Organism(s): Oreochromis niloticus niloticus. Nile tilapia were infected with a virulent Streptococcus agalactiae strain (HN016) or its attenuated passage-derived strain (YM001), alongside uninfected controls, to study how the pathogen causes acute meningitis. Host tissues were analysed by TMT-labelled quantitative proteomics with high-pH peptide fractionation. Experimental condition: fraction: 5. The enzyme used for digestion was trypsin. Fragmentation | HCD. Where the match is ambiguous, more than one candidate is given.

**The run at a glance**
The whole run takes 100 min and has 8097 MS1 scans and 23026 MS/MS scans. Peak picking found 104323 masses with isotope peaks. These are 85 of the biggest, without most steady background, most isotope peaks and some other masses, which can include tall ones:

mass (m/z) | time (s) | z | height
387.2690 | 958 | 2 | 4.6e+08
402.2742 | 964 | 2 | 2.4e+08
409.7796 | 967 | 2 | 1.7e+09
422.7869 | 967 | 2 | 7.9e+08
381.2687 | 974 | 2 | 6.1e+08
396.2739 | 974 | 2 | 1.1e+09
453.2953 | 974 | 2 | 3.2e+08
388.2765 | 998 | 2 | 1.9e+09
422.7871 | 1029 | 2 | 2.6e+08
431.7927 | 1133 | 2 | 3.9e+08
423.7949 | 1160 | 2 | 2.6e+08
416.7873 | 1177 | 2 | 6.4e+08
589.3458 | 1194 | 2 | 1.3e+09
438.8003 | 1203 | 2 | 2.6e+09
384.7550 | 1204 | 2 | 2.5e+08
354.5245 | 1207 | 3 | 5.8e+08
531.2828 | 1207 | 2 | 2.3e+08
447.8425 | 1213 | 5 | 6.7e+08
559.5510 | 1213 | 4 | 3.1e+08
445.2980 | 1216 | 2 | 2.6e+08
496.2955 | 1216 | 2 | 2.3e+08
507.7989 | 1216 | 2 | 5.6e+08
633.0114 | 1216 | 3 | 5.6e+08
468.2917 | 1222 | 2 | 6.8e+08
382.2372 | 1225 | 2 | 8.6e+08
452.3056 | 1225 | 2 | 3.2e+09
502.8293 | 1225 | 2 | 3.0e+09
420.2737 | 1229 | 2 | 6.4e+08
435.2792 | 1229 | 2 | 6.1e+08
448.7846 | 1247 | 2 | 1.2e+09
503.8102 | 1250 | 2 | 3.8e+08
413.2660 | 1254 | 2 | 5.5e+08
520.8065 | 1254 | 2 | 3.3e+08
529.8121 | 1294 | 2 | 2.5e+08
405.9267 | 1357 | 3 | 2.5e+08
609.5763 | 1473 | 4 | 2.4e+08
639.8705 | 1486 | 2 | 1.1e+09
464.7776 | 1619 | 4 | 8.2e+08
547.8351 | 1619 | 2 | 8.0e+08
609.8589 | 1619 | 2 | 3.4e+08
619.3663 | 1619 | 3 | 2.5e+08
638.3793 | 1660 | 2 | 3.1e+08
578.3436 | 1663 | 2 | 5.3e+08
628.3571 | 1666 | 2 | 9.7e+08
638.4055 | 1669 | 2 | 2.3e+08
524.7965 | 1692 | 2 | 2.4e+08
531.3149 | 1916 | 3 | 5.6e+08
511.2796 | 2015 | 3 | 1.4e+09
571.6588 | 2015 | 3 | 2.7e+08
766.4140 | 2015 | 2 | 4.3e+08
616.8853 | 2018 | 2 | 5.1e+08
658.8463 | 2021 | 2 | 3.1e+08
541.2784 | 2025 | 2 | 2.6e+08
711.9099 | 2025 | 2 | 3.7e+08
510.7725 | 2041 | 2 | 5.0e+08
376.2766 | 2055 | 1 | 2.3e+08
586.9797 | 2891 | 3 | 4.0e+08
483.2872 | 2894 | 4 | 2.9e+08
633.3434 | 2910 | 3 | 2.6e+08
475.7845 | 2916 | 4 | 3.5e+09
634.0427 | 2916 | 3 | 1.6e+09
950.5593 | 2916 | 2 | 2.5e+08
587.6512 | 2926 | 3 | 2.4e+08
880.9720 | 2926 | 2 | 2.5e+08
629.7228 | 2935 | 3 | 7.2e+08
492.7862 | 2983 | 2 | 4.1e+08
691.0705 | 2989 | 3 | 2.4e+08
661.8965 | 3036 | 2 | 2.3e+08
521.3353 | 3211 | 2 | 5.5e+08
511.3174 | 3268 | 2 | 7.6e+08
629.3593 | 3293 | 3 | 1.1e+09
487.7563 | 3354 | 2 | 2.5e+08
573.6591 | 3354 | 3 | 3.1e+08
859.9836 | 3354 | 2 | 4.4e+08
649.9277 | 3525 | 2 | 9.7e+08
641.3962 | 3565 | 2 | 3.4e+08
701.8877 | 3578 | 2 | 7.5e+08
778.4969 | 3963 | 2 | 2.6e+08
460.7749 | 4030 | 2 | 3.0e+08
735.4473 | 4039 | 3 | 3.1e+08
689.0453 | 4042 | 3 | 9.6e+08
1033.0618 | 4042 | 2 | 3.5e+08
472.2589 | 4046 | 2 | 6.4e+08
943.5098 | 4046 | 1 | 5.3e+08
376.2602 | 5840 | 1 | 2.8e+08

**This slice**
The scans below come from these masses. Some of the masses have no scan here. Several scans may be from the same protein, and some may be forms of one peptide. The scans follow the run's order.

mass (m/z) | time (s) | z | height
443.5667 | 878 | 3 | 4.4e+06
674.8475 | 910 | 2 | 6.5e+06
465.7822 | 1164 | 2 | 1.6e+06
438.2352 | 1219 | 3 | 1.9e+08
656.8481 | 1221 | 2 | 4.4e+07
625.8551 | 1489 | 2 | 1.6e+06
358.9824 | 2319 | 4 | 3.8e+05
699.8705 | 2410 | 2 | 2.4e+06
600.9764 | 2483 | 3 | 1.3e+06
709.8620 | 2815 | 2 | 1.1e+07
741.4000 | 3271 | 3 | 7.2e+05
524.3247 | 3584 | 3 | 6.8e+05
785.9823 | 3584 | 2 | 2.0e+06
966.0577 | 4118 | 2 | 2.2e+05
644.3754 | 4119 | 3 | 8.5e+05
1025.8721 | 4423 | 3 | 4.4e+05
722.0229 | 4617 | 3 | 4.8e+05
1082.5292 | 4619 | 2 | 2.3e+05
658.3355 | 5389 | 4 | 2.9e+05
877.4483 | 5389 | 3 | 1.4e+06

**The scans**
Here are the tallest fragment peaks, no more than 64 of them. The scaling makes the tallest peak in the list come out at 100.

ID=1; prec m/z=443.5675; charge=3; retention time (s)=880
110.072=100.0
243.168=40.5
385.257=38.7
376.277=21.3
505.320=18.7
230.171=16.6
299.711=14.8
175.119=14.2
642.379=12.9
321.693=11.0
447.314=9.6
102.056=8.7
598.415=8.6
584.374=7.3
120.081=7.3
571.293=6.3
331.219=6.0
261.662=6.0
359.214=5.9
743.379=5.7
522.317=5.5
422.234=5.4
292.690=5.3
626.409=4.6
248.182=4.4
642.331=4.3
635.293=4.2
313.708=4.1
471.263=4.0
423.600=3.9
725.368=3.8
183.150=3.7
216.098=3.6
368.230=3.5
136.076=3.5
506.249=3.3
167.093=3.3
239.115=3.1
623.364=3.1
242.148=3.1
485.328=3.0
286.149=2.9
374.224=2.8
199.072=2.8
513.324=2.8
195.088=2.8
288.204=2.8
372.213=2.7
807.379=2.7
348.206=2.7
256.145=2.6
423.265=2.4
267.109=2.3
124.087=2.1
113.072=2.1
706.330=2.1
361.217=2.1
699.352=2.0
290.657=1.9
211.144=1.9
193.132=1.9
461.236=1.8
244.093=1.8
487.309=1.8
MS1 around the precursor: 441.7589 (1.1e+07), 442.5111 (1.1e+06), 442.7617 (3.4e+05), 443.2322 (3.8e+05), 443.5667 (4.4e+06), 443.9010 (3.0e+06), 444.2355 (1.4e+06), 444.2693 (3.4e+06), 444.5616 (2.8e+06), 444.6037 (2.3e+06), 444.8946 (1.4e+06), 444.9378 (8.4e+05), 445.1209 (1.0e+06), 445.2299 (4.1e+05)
Match: (tmt)-EM(ox)EATHPIR - 99%
Peak identities:
m/z 175.119: y1
m/z 288.204: y2
m/z 385.257: y3
m/z 193.132: y3(2+)
m/z 522.317: y4
m/z 261.662: y4(2+)
m/z 623.364: y5
m/z 359.214: b1
m/z 506.249: b2
m/z 635.293: b3
m/z 706.330: b4
m/z 807.379: b5
m/z 368.230: y3-17
m/z 571.293: b3-64
m/z 642.331: b4-64
m/z 743.379: b5-64
m/z 331.219: a1
m/z 422.234: precursor-64(3+)
m/z 183.150: internal PI-28
m/z 211.144: internal PI
m/z 239.115: internal TH
m/z 348.206: internal HPI
m/z 102.056: imm E
m/z 110.072: imm H
m/z 230.171: cleaved tag

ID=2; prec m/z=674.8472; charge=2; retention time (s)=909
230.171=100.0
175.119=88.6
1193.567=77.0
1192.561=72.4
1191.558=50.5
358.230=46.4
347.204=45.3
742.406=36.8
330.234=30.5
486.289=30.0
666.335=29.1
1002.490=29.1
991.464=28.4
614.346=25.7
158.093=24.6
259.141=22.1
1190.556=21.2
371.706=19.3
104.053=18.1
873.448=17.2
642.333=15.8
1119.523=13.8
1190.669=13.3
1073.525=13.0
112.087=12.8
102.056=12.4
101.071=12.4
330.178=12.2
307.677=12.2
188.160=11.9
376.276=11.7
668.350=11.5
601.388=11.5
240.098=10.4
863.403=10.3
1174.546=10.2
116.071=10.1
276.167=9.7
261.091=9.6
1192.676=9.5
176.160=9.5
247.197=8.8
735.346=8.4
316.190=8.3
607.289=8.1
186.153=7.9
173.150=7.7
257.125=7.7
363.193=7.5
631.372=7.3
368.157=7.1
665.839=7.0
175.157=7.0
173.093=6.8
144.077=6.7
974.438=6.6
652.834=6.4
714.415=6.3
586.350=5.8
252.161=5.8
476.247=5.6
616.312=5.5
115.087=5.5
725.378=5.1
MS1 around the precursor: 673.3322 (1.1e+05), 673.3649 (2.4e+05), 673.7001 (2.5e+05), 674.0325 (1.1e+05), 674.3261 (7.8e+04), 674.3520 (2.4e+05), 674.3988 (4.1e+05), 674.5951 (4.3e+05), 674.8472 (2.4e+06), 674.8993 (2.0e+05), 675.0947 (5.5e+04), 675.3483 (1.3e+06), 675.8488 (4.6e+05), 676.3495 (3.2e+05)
Match: (tmt)-QQQQMEATR - 99%
Peak identities:
m/z 175.119: y1
m/z 276.167: y2
m/z 347.204: y3
m/z 476.247: y4
m/z 607.289: y5
m/z 735.346: y6
m/z 863.403: y7
m/z 991.464: y8
m/z 358.230: b1
m/z 486.289: b2
m/z 614.346: b3
m/z 742.406: b4
m/z 873.448: b5
m/z 1002.490: b6
m/z 1073.525: b7
m/z 158.093: y1-17
m/z 259.141: y2-17
m/z 330.178: y3-17
m/z 974.438: y8-17
m/z 725.378: b4-17
m/z 330.234: a1
m/z 586.350: a3
m/z 714.415: a4
m/z 665.839: precursor-18(2+)
m/z 666.335: precursor-17(2+)
m/z 173.093: internal AT
m/z 257.125: internal QQ
m/z 261.091: internal ME
m/z 101.071: imm Q
m/z 102.056: imm E
m/z 104.053: imm M
m/z 112.087: imm R-17
m/z 230.171: cleaved tag

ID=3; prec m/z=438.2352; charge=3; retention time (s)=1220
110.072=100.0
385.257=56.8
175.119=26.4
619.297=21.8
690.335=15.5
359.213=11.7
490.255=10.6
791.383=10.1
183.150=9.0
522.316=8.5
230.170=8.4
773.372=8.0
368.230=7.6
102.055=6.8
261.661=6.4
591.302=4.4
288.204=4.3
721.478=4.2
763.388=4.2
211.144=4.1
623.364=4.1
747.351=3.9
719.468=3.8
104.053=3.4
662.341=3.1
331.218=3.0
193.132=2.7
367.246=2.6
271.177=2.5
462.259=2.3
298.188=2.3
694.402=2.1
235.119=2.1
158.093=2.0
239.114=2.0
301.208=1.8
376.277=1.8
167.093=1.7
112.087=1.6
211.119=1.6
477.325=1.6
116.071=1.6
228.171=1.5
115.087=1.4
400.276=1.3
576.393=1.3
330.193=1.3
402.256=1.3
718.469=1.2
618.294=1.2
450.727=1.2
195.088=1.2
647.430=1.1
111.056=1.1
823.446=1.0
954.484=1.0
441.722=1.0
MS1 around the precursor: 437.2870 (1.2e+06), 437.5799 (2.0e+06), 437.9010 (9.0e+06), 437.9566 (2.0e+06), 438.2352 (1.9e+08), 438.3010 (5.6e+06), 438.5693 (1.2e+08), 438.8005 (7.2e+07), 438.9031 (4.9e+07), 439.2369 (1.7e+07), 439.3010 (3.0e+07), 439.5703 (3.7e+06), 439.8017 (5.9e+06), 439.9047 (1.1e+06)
Relative to scan 1, the neutral mass is about 16.00 Da lighter. The peaks in common include that scan's b1, y1, y2, y3, y3(2+), y4, y4(2+) and y5. Shifted by that mass: that scan's b2 to 490.255, b3 to 619.297, b4 to 690.335, b5 to 791.383.
Match: (tmt)-EMEATHPIR - 99%
Peak identities:
m/z 175.119: y1
m/z 288.204: y2
m/z 385.257: y3
m/z 193.132: y3(2+)
m/z 522.316: y4
m/z 261.661: y4(2+)
m/z 623.364: y5
m/z 694.402: y6
m/z 823.446: y7
m/z 954.484: y8
m/z 359.213: b1
m/z 490.255: b2
m/z 619.297: b3
m/z 690.335: b4
m/z 791.383: b5
m/z 158.093: y1-17
m/z 271.177: y2-17
m/z 367.246: y3-18
m/z 368.230: y3-17
m/z 773.372: b5-18
m/z 331.218: a1
m/z 462.259: a2
m/z 591.302: a3
m/z 662.341: a4
m/z 763.388: a5
m/z 183.150: internal PI-28
m/z 211.119: internal TH-28
m/z 211.144: internal PI
m/z 235.119: internal HP
m/z 239.114: internal TH
m/z 102.055: imm E
m/z 104.053: imm M
m/z 110.072: imm H
m/z 112.087: imm R-17
m/z 230.170: cleaved tag

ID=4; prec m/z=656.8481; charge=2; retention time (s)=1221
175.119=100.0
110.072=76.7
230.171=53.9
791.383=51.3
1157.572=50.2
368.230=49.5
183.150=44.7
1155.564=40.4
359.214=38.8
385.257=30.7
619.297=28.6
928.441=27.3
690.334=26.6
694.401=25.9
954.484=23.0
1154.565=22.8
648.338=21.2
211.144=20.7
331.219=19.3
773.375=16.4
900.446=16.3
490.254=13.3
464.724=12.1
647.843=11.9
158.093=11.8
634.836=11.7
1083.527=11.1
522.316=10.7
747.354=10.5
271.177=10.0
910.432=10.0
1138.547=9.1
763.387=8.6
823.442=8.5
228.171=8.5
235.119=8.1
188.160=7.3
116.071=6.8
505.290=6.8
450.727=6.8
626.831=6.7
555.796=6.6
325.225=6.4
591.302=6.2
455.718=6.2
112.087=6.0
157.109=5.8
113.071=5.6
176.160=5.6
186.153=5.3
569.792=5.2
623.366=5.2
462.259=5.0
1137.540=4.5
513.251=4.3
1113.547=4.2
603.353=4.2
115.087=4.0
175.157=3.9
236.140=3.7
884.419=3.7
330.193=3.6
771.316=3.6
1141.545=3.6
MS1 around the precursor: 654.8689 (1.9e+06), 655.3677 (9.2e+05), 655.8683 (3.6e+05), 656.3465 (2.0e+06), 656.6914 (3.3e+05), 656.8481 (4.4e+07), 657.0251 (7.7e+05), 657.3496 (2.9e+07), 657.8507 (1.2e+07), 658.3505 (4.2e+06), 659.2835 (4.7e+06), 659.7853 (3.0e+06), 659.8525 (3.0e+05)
The same neutral mass as scan 3, in a different charge state and at about the same time. Shared peaks include that scan's b5, y1, y3, y4, y5, y6, y7 and y8.
Match: (tmt)-EMEATHPIR - 99%
Peak identities:
m/z 175.119: y1
m/z 385.257: y3
m/z 522.316: y4
m/z 623.366: y5
m/z 694.401: y6
m/z 823.442: y7
m/z 954.484: y8
m/z 359.214: b1
m/z 490.254: b2
m/z 619.297: b3
m/z 690.334: b4
m/z 791.383: b5
m/z 928.441: b6
m/z 464.724: b6(2+)
m/z 513.251: b7(2+)
m/z 569.792: b8(2+)
m/z 157.109: y1-18
m/z 158.093: y1-17
m/z 271.177: y2-17
m/z 368.230: y3-17
m/z 505.290: y4-17
m/z 773.375: b5-18
m/z 910.432: b6-18
m/z 455.718: b6-18(2+)
m/z 331.219: a1
m/z 462.259: a2
m/z 591.302: a3
m/z 763.387: a5
m/z 900.446: a6
m/z 647.843: precursor-18(2+)
m/z 648.338: precursor-17(2+)
m/z 183.150: internal PI-28
m/z 211.144: internal PI
m/z 235.119: internal HP
m/z 110.072: imm H
m/z 112.087: imm R-17
m/z 230.171: cleaved tag

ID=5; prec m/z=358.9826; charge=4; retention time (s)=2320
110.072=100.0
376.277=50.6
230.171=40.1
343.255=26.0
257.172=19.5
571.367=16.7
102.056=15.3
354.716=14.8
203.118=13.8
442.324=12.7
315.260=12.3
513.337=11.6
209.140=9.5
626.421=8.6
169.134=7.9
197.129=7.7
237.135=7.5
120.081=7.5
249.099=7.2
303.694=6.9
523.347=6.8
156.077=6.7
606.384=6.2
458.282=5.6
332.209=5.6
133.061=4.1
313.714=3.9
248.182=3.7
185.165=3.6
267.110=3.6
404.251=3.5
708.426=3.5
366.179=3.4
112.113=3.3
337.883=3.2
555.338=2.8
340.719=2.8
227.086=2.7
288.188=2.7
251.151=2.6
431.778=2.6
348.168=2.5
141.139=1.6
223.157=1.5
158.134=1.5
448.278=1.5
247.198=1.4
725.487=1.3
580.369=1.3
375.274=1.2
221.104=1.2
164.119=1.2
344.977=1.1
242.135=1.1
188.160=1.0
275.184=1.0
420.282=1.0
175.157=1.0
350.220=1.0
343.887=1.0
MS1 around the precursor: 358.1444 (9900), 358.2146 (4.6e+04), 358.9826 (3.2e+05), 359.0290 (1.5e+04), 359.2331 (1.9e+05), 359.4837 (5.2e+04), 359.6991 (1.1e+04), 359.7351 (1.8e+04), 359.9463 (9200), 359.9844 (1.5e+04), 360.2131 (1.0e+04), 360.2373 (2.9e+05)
Match: (tmt)-IVEHVLHK(tmt) - 99%
Peak identities:
m/z 376.277: y1
m/z 513.337: y2
m/z 257.172: y2(2+)
m/z 626.421: y3
m/z 313.714: y3(2+)
m/z 725.487: y4
m/z 431.778: y5(2+)
m/z 288.188: y5(3+)
m/z 343.255: b1
m/z 442.324: b2
m/z 571.367: b3
m/z 708.426: b4
m/z 354.716: b4(2+)
m/z 404.251: b5(2+)
m/z 315.260: a1
m/z 209.140: internal HV-28
m/z 223.157: internal LH-28
m/z 237.135: internal HV
m/z 249.099: internal EH-18
m/z 251.151: internal LH
m/z 267.110: internal EH
m/z 348.168: internal VEH-18
m/z 350.220: internal HVL
m/z 366.179: internal VEH
m/z 102.056: imm E
m/z 110.072: imm H
m/z 230.171: cleaved tag

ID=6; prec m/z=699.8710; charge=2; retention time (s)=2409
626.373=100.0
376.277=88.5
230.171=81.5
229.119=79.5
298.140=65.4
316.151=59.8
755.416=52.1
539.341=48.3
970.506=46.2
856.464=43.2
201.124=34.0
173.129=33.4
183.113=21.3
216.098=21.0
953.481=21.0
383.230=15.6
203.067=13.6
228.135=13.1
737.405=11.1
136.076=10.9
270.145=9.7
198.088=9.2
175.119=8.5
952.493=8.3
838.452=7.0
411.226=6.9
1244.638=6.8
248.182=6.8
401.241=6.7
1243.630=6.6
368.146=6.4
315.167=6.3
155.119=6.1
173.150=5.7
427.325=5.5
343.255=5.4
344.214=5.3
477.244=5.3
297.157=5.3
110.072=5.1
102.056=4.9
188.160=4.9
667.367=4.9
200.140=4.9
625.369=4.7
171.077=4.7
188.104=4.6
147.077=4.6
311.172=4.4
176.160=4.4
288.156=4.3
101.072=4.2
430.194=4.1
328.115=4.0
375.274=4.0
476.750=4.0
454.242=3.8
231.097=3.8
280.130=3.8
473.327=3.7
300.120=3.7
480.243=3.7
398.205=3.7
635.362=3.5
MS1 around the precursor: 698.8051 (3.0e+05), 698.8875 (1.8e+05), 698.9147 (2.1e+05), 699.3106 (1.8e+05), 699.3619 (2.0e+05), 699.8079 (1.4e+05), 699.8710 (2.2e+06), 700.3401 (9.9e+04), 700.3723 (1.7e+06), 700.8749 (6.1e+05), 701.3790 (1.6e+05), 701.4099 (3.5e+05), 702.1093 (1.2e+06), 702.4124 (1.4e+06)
Match: LDSLNTESYK(tmt) - 99%
Peak identities:
m/z 376.277: y1
m/z 539.341: y2
m/z 626.373: y3
m/z 755.416: y4
m/z 856.464: y5
m/z 970.506: y6
m/z 229.119: b2
m/z 316.151: b3
m/z 737.405: y4-18
m/z 838.452: y5-18
m/z 952.493: y6-18
m/z 953.481: y6-17
m/z 476.750: y6-18(2+)
m/z 477.244: y6-17(2+)
m/z 298.140: b3-18
m/z 411.226: b4-18
m/z 201.124: a2
m/z 288.156: a3
m/z 188.104: internal NT-28
m/z 198.088: internal NT-18
m/z 200.140: internal LN-28
m/z 203.067: internal DS
m/z 216.098: internal NT
m/z 228.135: internal LN
m/z 231.097: internal TE
m/z 297.157: internal SLN-18
m/z 315.167: internal SLN
m/z 430.194: internal DSLN
m/z 102.056: imm E
m/z 136.076: imm Y
m/z 230.171: cleaved tag

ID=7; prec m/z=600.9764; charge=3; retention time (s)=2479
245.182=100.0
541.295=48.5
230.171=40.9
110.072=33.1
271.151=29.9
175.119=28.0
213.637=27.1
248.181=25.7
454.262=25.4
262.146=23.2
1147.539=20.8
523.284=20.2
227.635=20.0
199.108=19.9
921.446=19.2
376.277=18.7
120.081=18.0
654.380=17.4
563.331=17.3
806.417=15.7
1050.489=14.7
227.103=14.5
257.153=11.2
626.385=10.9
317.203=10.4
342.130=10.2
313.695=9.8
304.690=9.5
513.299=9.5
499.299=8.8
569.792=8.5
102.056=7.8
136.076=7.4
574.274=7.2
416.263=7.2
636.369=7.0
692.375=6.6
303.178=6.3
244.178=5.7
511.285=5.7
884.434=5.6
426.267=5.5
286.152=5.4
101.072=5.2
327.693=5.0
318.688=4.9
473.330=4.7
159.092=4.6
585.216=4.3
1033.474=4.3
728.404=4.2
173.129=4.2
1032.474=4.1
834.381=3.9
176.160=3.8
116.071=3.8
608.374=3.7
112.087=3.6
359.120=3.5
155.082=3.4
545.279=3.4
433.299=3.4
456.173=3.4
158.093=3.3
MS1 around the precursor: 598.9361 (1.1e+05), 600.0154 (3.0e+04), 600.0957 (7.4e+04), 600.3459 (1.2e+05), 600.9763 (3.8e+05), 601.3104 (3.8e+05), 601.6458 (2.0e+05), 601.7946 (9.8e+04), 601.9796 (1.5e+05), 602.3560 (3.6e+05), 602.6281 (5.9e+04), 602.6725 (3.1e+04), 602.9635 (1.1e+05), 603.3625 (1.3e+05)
Match: (tmt)-SHSLPEDNEFLQR - 99%
Peak identities:
m/z 175.119: y1
m/z 303.178: y2
m/z 416.263: y3
m/z 563.331: y4
m/z 692.375: y5
m/z 806.417: y6
m/z 921.446: y7
m/z 1050.489: y8
m/z 1147.539: y9
m/z 574.274: y9(2+)
m/z 317.203: b1
m/z 454.262: b2
m/z 227.635: b2(2+)
m/z 541.295: b3
m/z 271.151: b3(2+)
m/z 654.380: b4
m/z 327.693: b4(2+)
m/z 158.093: y1-17
m/z 286.152: y2-17
m/z 1032.474: y8-18
m/z 523.284: b3-18
m/z 262.146: b3-18(2+)
m/z 636.369: b4-18
m/z 318.688: b4-18(2+)
m/z 426.267: a2
m/z 513.299: a3
m/z 626.385: a4
m/z 199.108: internal PE-28
m/z 227.103: internal PE
m/z 342.130: internal PED
m/z 359.120: internal EDN
m/z 456.173: internal PEDN
m/z 585.216: internal PEDNE
m/z 101.072: imm Q
m/z 102.056: imm E
m/z 110.072: imm H
m/z 112.087: imm R-17
m/z 120.081: imm F
m/z 230.171: cleaved tag
m/z 1033.474: y8-18+i

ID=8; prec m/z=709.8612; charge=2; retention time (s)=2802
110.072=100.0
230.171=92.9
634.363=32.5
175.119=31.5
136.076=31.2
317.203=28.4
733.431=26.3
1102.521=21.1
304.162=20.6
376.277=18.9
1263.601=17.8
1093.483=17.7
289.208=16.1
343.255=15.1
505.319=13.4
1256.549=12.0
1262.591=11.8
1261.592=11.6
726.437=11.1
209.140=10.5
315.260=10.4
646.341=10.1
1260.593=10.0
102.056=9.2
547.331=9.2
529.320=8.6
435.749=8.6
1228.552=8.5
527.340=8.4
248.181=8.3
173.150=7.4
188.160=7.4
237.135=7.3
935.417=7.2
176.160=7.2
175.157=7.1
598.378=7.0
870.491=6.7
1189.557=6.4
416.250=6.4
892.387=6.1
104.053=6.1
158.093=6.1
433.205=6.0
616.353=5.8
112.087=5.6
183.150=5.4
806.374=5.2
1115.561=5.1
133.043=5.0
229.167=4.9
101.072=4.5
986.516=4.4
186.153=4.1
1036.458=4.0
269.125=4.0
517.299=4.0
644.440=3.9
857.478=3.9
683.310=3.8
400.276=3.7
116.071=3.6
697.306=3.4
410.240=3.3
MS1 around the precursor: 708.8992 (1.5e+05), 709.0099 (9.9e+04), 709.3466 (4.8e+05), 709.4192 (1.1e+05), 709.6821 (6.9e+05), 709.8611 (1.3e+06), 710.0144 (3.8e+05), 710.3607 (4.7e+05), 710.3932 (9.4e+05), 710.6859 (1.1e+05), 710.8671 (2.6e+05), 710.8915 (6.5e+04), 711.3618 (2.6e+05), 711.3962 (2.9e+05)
Match: (tmt)-SPLAQMEEER - 99%
Peak identities:
m/z 175.119: y1
m/z 304.162: y2
m/z 433.205: y3
m/z 892.387: y7
m/z 1102.521: y9
m/z 317.203: b1
m/z 527.340: b3
m/z 598.378: b4
m/z 726.437: b5
m/z 857.478: b6
m/z 986.516: b7
m/z 1115.561: b8
m/z 158.093: y1-17
m/z 289.208: a1
m/z 410.240: internal PLAQ
m/z 101.072: imm Q
m/z 102.056: imm E
m/z 104.053: imm M
m/z 112.087: imm R-17
m/z 230.171: cleaved tag

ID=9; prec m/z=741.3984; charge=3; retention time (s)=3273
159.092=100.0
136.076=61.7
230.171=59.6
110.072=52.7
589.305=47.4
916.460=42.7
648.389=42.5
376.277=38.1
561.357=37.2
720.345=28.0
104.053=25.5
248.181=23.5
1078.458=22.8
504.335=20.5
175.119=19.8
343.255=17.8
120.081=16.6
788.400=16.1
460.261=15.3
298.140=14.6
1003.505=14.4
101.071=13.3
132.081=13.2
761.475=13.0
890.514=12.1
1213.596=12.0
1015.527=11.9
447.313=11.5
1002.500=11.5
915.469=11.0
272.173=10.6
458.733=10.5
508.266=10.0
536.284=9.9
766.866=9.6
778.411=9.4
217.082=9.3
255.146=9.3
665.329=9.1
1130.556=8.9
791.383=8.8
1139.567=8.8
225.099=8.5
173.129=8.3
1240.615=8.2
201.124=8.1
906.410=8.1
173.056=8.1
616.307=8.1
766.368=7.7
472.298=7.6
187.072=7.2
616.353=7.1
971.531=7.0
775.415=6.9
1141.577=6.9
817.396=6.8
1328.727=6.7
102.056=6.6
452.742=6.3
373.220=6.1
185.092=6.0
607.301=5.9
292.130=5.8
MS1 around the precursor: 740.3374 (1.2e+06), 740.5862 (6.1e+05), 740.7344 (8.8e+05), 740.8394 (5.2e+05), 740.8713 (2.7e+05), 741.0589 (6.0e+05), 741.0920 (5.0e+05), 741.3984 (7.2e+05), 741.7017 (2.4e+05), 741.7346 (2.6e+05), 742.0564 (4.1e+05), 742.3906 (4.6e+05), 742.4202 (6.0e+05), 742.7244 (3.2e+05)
Match: (tmt)-IEGSGDQVDTVELSGGAK(tmt) picked at isotope +2 - 99%
Peak identities:
m/z 376.277: y1
m/z 447.313: y2
m/z 504.335: y3
m/z 561.357: y4
m/z 648.389: y5
m/z 761.475: y6
m/z 890.514: y7
m/z 343.255: b1
m/z 472.298: b2
m/z 616.353: b4
m/z 788.400: b6
m/z 916.460: b7
m/z 1015.527: b8
m/z 1130.556: b9
m/z 1213.596: b10-18
m/z 101.071: imm Q
m/z 102.056: imm E
m/z 230.171: cleaved tag

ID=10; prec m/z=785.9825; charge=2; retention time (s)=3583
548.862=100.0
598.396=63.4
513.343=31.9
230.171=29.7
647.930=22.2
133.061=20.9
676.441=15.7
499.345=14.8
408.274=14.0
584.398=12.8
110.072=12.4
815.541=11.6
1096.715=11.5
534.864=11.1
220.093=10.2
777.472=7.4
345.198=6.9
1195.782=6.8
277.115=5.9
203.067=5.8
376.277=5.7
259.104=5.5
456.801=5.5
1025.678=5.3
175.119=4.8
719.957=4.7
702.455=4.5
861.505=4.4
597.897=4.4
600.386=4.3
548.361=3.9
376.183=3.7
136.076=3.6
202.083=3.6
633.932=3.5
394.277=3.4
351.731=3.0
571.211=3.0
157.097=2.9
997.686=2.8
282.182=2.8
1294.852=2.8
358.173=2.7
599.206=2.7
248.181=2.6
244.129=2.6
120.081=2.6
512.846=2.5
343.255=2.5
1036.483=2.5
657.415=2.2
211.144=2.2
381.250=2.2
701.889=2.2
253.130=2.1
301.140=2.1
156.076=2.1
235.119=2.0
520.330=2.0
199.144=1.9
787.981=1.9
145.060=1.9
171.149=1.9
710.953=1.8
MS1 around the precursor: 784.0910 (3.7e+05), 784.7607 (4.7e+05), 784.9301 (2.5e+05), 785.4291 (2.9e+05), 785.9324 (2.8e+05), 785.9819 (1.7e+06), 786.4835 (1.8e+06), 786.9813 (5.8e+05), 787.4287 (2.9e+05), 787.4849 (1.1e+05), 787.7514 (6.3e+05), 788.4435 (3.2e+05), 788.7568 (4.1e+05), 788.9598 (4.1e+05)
Match: (tmt)-DK(tmt)LPLAVVGSN - 99%
Peak identities:
m/z 133.061: y1
m/z 220.093: y2
m/z 277.115: y3
m/z 376.183: y4
m/z 345.198: b1
m/z 702.455: b2
m/z 815.541: b3
m/z 1025.678: b5
m/z 513.343: b5(2+)
m/z 1096.715: b6
m/z 548.862: b6(2+)
m/z 1195.782: b7
m/z 598.396: b7(2+)
m/z 1294.852: b8
m/z 647.930: b8(2+)
m/z 676.441: b9(2+)
m/z 719.957: b10(2+)
m/z 202.083: y2-18
m/z 203.067: y2-17
m/z 259.104: y3-18
m/z 358.173: y4-18
m/z 710.953: b10-18(2+)
m/z 997.686: a5
m/z 777.472: precursor-17(2+)
m/z 145.060: internal GS
m/z 157.097: internal VG
m/z 171.149: internal VV-28
m/z 199.144: internal VV
m/z 211.144: internal LP
m/z 244.129: internal VGS
m/z 282.182: internal PLA
m/z 381.250: internal PLAV
m/z 230.171: cleaved tag

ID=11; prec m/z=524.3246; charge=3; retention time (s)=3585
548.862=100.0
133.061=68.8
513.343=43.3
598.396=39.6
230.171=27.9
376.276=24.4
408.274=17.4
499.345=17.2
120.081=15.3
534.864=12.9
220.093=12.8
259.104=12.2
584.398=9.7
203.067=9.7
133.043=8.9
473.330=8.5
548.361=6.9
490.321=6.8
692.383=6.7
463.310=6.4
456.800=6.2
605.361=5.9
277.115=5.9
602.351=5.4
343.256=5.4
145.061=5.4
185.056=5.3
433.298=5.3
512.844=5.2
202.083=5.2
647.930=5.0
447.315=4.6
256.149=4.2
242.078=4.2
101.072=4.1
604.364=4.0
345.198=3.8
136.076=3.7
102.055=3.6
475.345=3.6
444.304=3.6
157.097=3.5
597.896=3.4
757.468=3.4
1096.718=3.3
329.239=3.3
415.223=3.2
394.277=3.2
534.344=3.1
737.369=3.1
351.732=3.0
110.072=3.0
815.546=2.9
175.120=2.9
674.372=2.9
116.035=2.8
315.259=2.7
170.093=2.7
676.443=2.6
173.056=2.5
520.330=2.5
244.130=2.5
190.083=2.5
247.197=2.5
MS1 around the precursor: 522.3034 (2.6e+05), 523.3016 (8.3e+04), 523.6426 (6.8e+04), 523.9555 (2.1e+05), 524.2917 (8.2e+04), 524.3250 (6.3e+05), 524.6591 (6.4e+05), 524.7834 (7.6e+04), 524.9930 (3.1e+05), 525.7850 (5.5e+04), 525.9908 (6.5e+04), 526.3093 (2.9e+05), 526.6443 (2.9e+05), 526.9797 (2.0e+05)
The same neutral mass as scan 10, at another charge and at about the same time. The peaks in common include that scan's b6, b6(2+), b7(2+), b8(2+), b9(2+), y1, y2 and y3.
Match: (tmt)-DK(tmt)LPLAVVGSN - 99%
Peak identities:
m/z 133.061: y1
m/z 220.093: y2
m/z 277.115: y3
m/z 345.198: b1
m/z 351.732: b2(2+)
m/z 815.546: b3
m/z 408.274: b3(2+)
m/z 456.800: b4(2+)
m/z 513.343: b5(2+)
m/z 1096.718: b6
m/z 548.862: b6(2+)
m/z 598.396: b7(2+)
m/z 647.930: b8(2+)
m/z 676.443: b9(2+)
m/z 116.035: y1-17
m/z 202.083: y2-18
m/z 203.067: y2-17
m/z 259.104: y3-18
m/z 145.061: internal GS
m/z 157.097: internal VG
m/z 244.130: internal VGS
m/z 230.171: cleaved tag

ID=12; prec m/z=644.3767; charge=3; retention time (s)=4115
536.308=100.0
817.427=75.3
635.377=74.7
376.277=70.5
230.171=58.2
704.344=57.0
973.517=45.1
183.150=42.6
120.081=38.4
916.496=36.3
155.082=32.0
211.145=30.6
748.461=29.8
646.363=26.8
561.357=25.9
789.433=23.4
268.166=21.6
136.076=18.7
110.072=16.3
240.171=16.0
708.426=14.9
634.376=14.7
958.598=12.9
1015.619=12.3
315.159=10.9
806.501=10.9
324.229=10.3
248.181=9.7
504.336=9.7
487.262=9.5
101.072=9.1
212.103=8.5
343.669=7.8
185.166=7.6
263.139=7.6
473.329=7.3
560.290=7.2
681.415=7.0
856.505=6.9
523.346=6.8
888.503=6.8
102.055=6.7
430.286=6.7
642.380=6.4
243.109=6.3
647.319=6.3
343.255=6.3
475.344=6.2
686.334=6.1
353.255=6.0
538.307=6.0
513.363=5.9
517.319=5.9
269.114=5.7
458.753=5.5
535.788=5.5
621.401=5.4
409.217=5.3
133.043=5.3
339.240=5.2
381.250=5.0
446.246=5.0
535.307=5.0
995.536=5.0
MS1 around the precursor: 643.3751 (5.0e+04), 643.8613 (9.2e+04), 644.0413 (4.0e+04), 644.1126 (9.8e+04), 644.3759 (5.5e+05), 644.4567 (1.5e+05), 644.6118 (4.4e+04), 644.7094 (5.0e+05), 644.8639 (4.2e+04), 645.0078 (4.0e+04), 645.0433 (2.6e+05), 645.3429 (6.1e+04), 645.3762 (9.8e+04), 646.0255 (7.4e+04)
Match: (tmt)-DTNSGLVGPLLVC(cam)K(tmt) - 99%
Peak identities:
m/z 376.277: y1
m/z 536.308: y2
m/z 635.377: y3
m/z 748.461: y4
m/z 958.598: y6
m/z 1015.619: y7
m/z 446.246: b2
m/z 560.290: b3
m/z 647.319: b4
m/z 704.344: b5
m/z 817.427: b6
m/z 916.496: b7
m/z 973.517: b8
m/z 686.334: b5-18
m/z 789.433: a6
m/z 888.503: a7
m/z 155.082: internal GP
m/z 183.150: internal PL-28
m/z 211.145: internal PL
m/z 268.166: internal GPL
m/z 324.229: internal PLL
m/z 381.250: internal GPLL
m/z 133.043: imm C(cam)
m/z 230.171: cleaved tag

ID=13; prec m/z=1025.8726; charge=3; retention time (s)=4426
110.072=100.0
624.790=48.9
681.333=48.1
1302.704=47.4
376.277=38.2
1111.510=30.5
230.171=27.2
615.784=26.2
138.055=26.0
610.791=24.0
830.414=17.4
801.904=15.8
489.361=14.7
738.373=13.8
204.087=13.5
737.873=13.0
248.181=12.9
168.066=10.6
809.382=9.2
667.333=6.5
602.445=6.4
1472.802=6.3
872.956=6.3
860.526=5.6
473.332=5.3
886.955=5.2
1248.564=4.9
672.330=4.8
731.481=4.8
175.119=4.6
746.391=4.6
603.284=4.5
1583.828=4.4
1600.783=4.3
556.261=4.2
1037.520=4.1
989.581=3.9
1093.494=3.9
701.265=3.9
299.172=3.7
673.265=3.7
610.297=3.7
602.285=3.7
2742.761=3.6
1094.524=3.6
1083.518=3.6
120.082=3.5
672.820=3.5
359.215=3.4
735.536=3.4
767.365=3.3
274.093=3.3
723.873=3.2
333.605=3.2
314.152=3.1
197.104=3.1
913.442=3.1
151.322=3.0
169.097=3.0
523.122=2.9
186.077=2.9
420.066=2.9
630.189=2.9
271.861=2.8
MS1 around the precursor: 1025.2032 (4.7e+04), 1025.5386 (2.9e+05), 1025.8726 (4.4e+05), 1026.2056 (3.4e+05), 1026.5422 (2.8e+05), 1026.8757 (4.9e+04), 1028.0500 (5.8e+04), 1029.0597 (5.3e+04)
Match: (tmt)-ESSFETNSHLIQGLPSEEEELIK(tmt) picked at isotope +1 - 99%
Peak identities:
m/z 376.277: y1
m/z 489.361: y2
m/z 602.445: y3
m/z 731.481: y4
m/z 860.526: y5
m/z 989.581: y6
m/z 1302.704: y9
m/z 1472.802: y11
m/z 359.215: b1
m/z 809.382: b5
m/z 1111.510: b8
m/z 1248.564: b9
m/z 624.790: b9(2+)
m/z 681.333: b10(2+)
m/z 737.873: b11(2+)
m/z 801.904: b12(2+)
m/z 830.414: b13(2+)
m/z 886.955: b14(2+)
m/z 1583.828: y12-17
m/z 1093.494: b8-18
m/z 615.784: b9-18(2+)
m/z 672.330: b10-18(2+)
m/z 672.820: b10-17(2+)
m/z 1083.518: a8
m/z 299.172: internal IQG
m/z 701.265: internal PSEEEE
m/z 110.072: imm H
m/z 120.082: imm F
m/z 230.171: cleaved tag
m/z 738.373: b11(2+)+i

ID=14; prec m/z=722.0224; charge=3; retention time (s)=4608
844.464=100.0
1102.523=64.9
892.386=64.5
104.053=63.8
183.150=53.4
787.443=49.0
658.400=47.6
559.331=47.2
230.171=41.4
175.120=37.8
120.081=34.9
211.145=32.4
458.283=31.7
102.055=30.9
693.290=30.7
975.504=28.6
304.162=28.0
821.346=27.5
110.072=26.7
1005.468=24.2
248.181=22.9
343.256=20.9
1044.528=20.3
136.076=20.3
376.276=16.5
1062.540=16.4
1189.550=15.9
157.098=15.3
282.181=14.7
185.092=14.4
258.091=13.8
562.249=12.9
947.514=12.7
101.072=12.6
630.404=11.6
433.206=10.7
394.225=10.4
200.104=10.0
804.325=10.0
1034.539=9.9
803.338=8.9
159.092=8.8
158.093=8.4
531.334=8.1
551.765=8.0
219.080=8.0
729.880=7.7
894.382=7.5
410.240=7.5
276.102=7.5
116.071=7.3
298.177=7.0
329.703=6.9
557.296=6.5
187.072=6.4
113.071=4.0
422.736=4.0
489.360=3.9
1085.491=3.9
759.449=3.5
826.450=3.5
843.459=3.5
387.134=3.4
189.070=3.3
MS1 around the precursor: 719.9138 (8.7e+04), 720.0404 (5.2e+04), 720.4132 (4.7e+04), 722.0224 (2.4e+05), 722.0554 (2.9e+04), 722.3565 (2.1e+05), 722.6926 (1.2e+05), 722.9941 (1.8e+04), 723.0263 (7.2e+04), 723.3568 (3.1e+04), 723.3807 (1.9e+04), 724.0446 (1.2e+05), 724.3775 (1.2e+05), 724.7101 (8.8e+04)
Against scan 8, this peptide measures about 745.34 Da heavier. Shared peaks include that scan's y1, y2, y3, y7 and y9. Moved by the same mass: scan 8's b1 to 1062.540 (b8 here).
Match: (tmt)-LDTVEGMSPLAQMEEER - 99%
Peak identities:
m/z 175.120: y1
m/z 304.162: y2
m/z 433.206: y3
m/z 562.249: y4
m/z 693.290: y5
m/z 821.346: y6
m/z 892.386: y7
m/z 1005.468: y8
m/z 1102.523: y9
m/z 551.765: y9(2+)
m/z 1189.550: y10
m/z 343.256: b1
m/z 458.283: b2
m/z 559.331: b3
m/z 658.400: b4
m/z 787.443: b5
m/z 844.464: b6
m/z 975.504: b7
m/z 1062.540: b8
m/z 158.093: y1-17
m/z 803.338: y6-18
m/z 804.325: y6-17
m/z 1085.491: y9-17
m/z 826.450: b6-18
m/z 1044.528: b8-18
m/z 531.334: a3
m/z 630.404: a4
m/z 759.449: a5
m/z 947.514: a7
m/z 1034.539: a8
m/z 157.098: internal SP-28
m/z 183.150: internal PL-28
m/z 185.092: internal SP
m/z 187.072: internal EG
m/z 189.070: internal GM
m/z 200.104: internal AQ
m/z 211.145: internal PL
m/z 219.080: internal MS
m/z 258.091: internal GMS-18
m/z 276.102: internal GMS
m/z 282.181: internal PLA
m/z 298.177: internal SPL
m/z 410.240: internal PLAQ
m/z 101.072: imm Q
m/z 102.055: imm E
m/z 104.053: imm M
m/z 230.171: cleaved tag

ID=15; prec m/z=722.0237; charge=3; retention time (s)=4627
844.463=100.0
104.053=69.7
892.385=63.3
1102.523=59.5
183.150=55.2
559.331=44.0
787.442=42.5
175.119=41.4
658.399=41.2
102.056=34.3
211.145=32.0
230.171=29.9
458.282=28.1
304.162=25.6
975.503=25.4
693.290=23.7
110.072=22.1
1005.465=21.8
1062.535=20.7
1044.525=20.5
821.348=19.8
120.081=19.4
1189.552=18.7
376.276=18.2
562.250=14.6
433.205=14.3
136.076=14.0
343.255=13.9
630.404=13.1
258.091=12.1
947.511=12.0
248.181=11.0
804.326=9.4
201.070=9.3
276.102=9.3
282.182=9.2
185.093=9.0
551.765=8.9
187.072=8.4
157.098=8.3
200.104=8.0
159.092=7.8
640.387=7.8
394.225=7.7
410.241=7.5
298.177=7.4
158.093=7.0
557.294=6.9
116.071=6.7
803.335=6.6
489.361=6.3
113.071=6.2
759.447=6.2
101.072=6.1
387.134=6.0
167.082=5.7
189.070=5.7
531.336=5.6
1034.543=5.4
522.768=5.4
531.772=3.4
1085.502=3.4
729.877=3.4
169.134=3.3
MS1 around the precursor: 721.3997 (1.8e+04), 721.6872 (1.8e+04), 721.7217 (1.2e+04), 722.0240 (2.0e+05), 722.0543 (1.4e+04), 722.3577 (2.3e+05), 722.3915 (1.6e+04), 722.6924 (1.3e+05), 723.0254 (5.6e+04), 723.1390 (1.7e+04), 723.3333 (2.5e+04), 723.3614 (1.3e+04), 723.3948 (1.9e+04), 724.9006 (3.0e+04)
The same precursor as scan 14 and at about the same time. The peaks in common include scan 14's y4, y5, y6, y7, y8, y9, y9(2+) and y10.
Match: (tmt)-LDTVEGMSPLAQMEEER - 99%
Peak identities:
m/z 175.119: y1
m/z 304.162: y2
m/z 433.205: y3
m/z 562.250: y4
m/z 693.290: y5
m/z 821.348: y6
m/z 892.385: y7
m/z 1005.465: y8
m/z 1102.523: y9
m/z 551.765: y9(2+)
m/z 1189.552: y10
m/z 343.255: b1
m/z 458.282: b2
m/z 559.331: b3
m/z 658.399: b4
m/z 787.442: b5
m/z 844.463: b6
m/z 975.503: b7
m/z 1062.535: b8
m/z 158.093: y1-17
m/z 803.335: y6-18
m/z 804.326: y6-17
m/z 1085.502: y9-17
m/z 640.387: b4-18
m/z 1044.525: b8-18
m/z 531.336: a3
m/z 630.404: a4
m/z 759.447: a5
m/z 947.511: a7
m/z 1034.543: a8
m/z 157.098: internal SP-28
m/z 167.082: internal SP-18
m/z 183.150: internal PL-28
m/z 185.093: internal SP
m/z 187.072: internal EG
m/z 189.070: internal GM
m/z 200.104: internal AQ
m/z 211.145: internal PL
m/z 258.091: internal GMS-18
m/z 276.102: internal GMS
m/z 282.182: internal PLA
m/z 298.177: internal SPL
m/z 410.241: internal PLAQ
m/z 101.072: imm Q
m/z 102.056: imm E
m/z 104.053: imm M
m/z 230.171: cleaved tag

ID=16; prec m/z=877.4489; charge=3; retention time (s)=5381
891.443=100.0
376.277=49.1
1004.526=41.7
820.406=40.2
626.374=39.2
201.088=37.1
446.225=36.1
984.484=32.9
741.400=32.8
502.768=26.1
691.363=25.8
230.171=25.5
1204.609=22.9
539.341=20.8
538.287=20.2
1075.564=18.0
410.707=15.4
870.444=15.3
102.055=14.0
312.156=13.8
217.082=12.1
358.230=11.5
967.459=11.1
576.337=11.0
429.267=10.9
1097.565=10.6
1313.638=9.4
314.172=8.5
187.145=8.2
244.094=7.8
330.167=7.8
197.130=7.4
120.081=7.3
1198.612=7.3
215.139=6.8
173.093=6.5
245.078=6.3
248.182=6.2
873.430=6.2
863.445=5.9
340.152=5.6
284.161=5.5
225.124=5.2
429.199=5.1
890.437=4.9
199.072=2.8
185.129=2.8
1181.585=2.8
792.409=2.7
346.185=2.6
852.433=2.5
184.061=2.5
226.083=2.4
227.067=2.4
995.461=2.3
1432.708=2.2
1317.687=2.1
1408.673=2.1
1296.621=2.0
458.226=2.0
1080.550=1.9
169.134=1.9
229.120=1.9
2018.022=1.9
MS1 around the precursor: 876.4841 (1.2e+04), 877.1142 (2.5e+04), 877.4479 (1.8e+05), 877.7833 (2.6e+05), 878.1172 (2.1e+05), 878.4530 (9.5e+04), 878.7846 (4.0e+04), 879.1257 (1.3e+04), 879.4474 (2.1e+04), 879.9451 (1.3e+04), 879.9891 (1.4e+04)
Match: (tmt)-QAFDEAIAELDTLNEDSYK(tmt) - 99%
Peak identities:
m/z 376.277: y1
m/z 539.341: y2
m/z 626.374: y3
m/z 741.400: y4
m/z 870.444: y5
m/z 984.484: y6
m/z 1097.565: y7
m/z 1198.612: y8
m/z 1313.638: y9
m/z 358.230: b1
m/z 429.267: b2
m/z 576.337: b3
m/z 691.363: b4
m/z 820.406: b5
m/z 891.443: b6
m/z 1004.526: b7
m/z 1075.564: b8
m/z 1204.609: b9
m/z 1317.687: b10
m/z 1432.708: b11
m/z 852.433: y5-18
m/z 967.459: y6-17
m/z 1080.550: y7-17
m/z 1181.585: y8-17
m/z 1296.621: y9-17
m/z 873.430: b6-18
m/z 792.409: a5
m/z 863.445: a6
m/z 173.093: internal EA-28
m/z 185.129: internal AI
m/z 187.145: internal TL-28
m/z 197.130: internal TL-18
m/z 199.072: internal DT-18
m/z 201.088: internal EA
m/z 215.139: internal TL
m/z 217.082: internal DT
m/z 226.083: internal NE-18
m/z 227.067: internal DE-18
m/z 229.120: internal LD
m/z 244.094: internal NE
m/z 245.078: internal DE
m/z 312.156: internal LDT-18
m/z 314.172: internal EAI
m/z 330.167: internal LDT
m/z 429.199: internal DEAI
m/z 458.226: internal TLNE
m/z 102.055: imm E
m/z 120.081: imm F
m/z 230.171: cleaved tag

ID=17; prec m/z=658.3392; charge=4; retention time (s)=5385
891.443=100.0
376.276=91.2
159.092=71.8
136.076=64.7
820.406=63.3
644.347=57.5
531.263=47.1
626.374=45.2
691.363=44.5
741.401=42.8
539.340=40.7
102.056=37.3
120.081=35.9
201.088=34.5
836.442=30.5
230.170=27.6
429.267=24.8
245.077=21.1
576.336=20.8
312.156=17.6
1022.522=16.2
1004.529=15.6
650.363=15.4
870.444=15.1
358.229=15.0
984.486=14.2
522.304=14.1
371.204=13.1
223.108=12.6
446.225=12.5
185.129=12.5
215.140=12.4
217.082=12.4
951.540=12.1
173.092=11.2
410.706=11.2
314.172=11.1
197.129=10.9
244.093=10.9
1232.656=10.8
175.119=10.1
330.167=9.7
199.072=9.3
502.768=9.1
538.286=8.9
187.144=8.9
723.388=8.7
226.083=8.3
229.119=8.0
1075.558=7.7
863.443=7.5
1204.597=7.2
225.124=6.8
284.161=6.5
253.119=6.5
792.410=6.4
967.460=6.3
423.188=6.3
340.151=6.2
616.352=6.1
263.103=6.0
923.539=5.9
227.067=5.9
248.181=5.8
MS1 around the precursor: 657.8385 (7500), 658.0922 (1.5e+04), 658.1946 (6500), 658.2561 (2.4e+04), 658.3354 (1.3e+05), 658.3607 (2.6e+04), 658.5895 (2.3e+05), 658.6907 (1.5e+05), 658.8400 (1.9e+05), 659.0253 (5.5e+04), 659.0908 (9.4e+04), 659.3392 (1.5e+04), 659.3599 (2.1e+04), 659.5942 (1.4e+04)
Same neutral mass as scan 16, at another charge and at about the same time. Recurring here: that scan's b8, b9, y1, y2, y3, y4, y5 and y6.
Match: (tmt)-QAFDEAIAELDTLNEDSYK(tmt) - 99%
Peak identities:
m/z 376.276: y1
m/z 539.340: y2
m/z 626.374: y3
m/z 741.401: y4
m/z 371.204: y4(2+)
m/z 870.444: y5
m/z 984.486: y6
m/z 358.229: b1
m/z 429.267: b2
m/z 576.336: b3
m/z 691.363: b4
m/z 820.406: b5
m/z 891.443: b6
m/z 1004.529: b7
m/z 1075.558: b8
m/z 1204.597: b9
m/z 723.388: y4-18
m/z 967.460: y6-17
m/z 792.410: a5
m/z 863.443: a6
m/z 173.092: internal EA-28
m/z 185.129: internal AI
m/z 187.144: internal TL-28
m/z 197.129: internal TL-18
m/z 199.072: internal DT-18
m/z 201.088: internal EA
m/z 215.140: internal TL
m/z 217.082: internal DT
m/z 226.083: internal NE-18
m/z 227.067: internal DE-18
m/z 229.119: internal LD
m/z 244.093: internal NE
m/z 245.077: internal DE
m/z 263.103: internal FD
m/z 312.156: internal LDT-18
m/z 314.172: internal EAI
m/z 330.167: internal LDT
m/z 102.056: imm E
m/z 120.081: imm F
m/z 136.076: imm Y
m/z 230.170: cleaved tag

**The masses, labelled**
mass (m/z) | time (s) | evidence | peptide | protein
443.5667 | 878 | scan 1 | (tmt)-EM(ox)EATHPIR | a variant or close relative of YWHAB
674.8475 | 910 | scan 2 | (tmt)-QQQQMEATR | SEPTIN7
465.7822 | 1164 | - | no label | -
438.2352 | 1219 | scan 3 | (tmt)-EMEATHPIR | a variant or close relative of YWHAB
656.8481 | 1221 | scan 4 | (tmt)-EMEATHPIR | a variant or close relative of YWHAB
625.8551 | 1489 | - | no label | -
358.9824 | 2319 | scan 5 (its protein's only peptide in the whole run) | (tmt)-IVEHVLHK(tmt) | SNX20 (rests on one peptide)
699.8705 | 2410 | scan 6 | LDSLNTESYK(tmt) | a variant or close relative of YWHAB
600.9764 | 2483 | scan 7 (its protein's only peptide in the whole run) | (tmt)-SHSLPEDNEFLQR | CCDC93 (rests on one peptide)
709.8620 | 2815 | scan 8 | (tmt)-SPLAQMEEER | SEPTIN7
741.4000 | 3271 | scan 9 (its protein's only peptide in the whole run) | (tmt)-IEGSGDQVDTVELSGGAK(tmt) picked at isotope +2 | dnm3b (rests on one peptide)
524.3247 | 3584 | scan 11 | (tmt)-DK(tmt)LPLAVVGSN | SEPTIN7
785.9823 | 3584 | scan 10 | (tmt)-DK(tmt)LPLAVVGSN | SEPTIN7
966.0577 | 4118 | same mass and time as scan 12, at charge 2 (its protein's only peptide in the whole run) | (tmt)-DTNSGLVGPLLVC(cam)K(tmt) | HEPH (rests on one peptide)
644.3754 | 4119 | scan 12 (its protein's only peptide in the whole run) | (tmt)-DTNSGLVGPLLVC(cam)K(tmt) | HEPH (rests on one peptide)
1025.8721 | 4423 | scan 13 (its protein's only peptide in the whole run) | (tmt)-ESSFETNSHLIQGLPSEEEELIK(tmt) picked at isotope +1 | eng (rests on one peptide)
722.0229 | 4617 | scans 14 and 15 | (tmt)-LDTVEGMSPLAQMEEER | SEPTIN7
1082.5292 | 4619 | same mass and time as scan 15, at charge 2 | (tmt)-LDTVEGMSPLAQMEEER | SEPTIN7
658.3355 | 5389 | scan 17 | (tmt)-QAFDEAIAELDTLNEDSYK(tmt) | YWHAB
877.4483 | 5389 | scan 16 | (tmt)-QAFDEAIAELDTLNEDSYK(tmt) | YWHAB

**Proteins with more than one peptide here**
- Scans 1, 3, 4, 6, 16 and 17: 3 peptides of Tyrosine 3-monooxygenase/tryptophan 5-monooxygenase activation protein, beta polypeptide a (YWHAB, A0A669C4V7) or of its close relatives.
- Scans 2, 8, 10, 11, 14 and 15: 4 peptides of Septin (SEPTIN7, A0A669ED25). These scans cover residues 224-234, 317-333 and 408-416 of its 453 residues.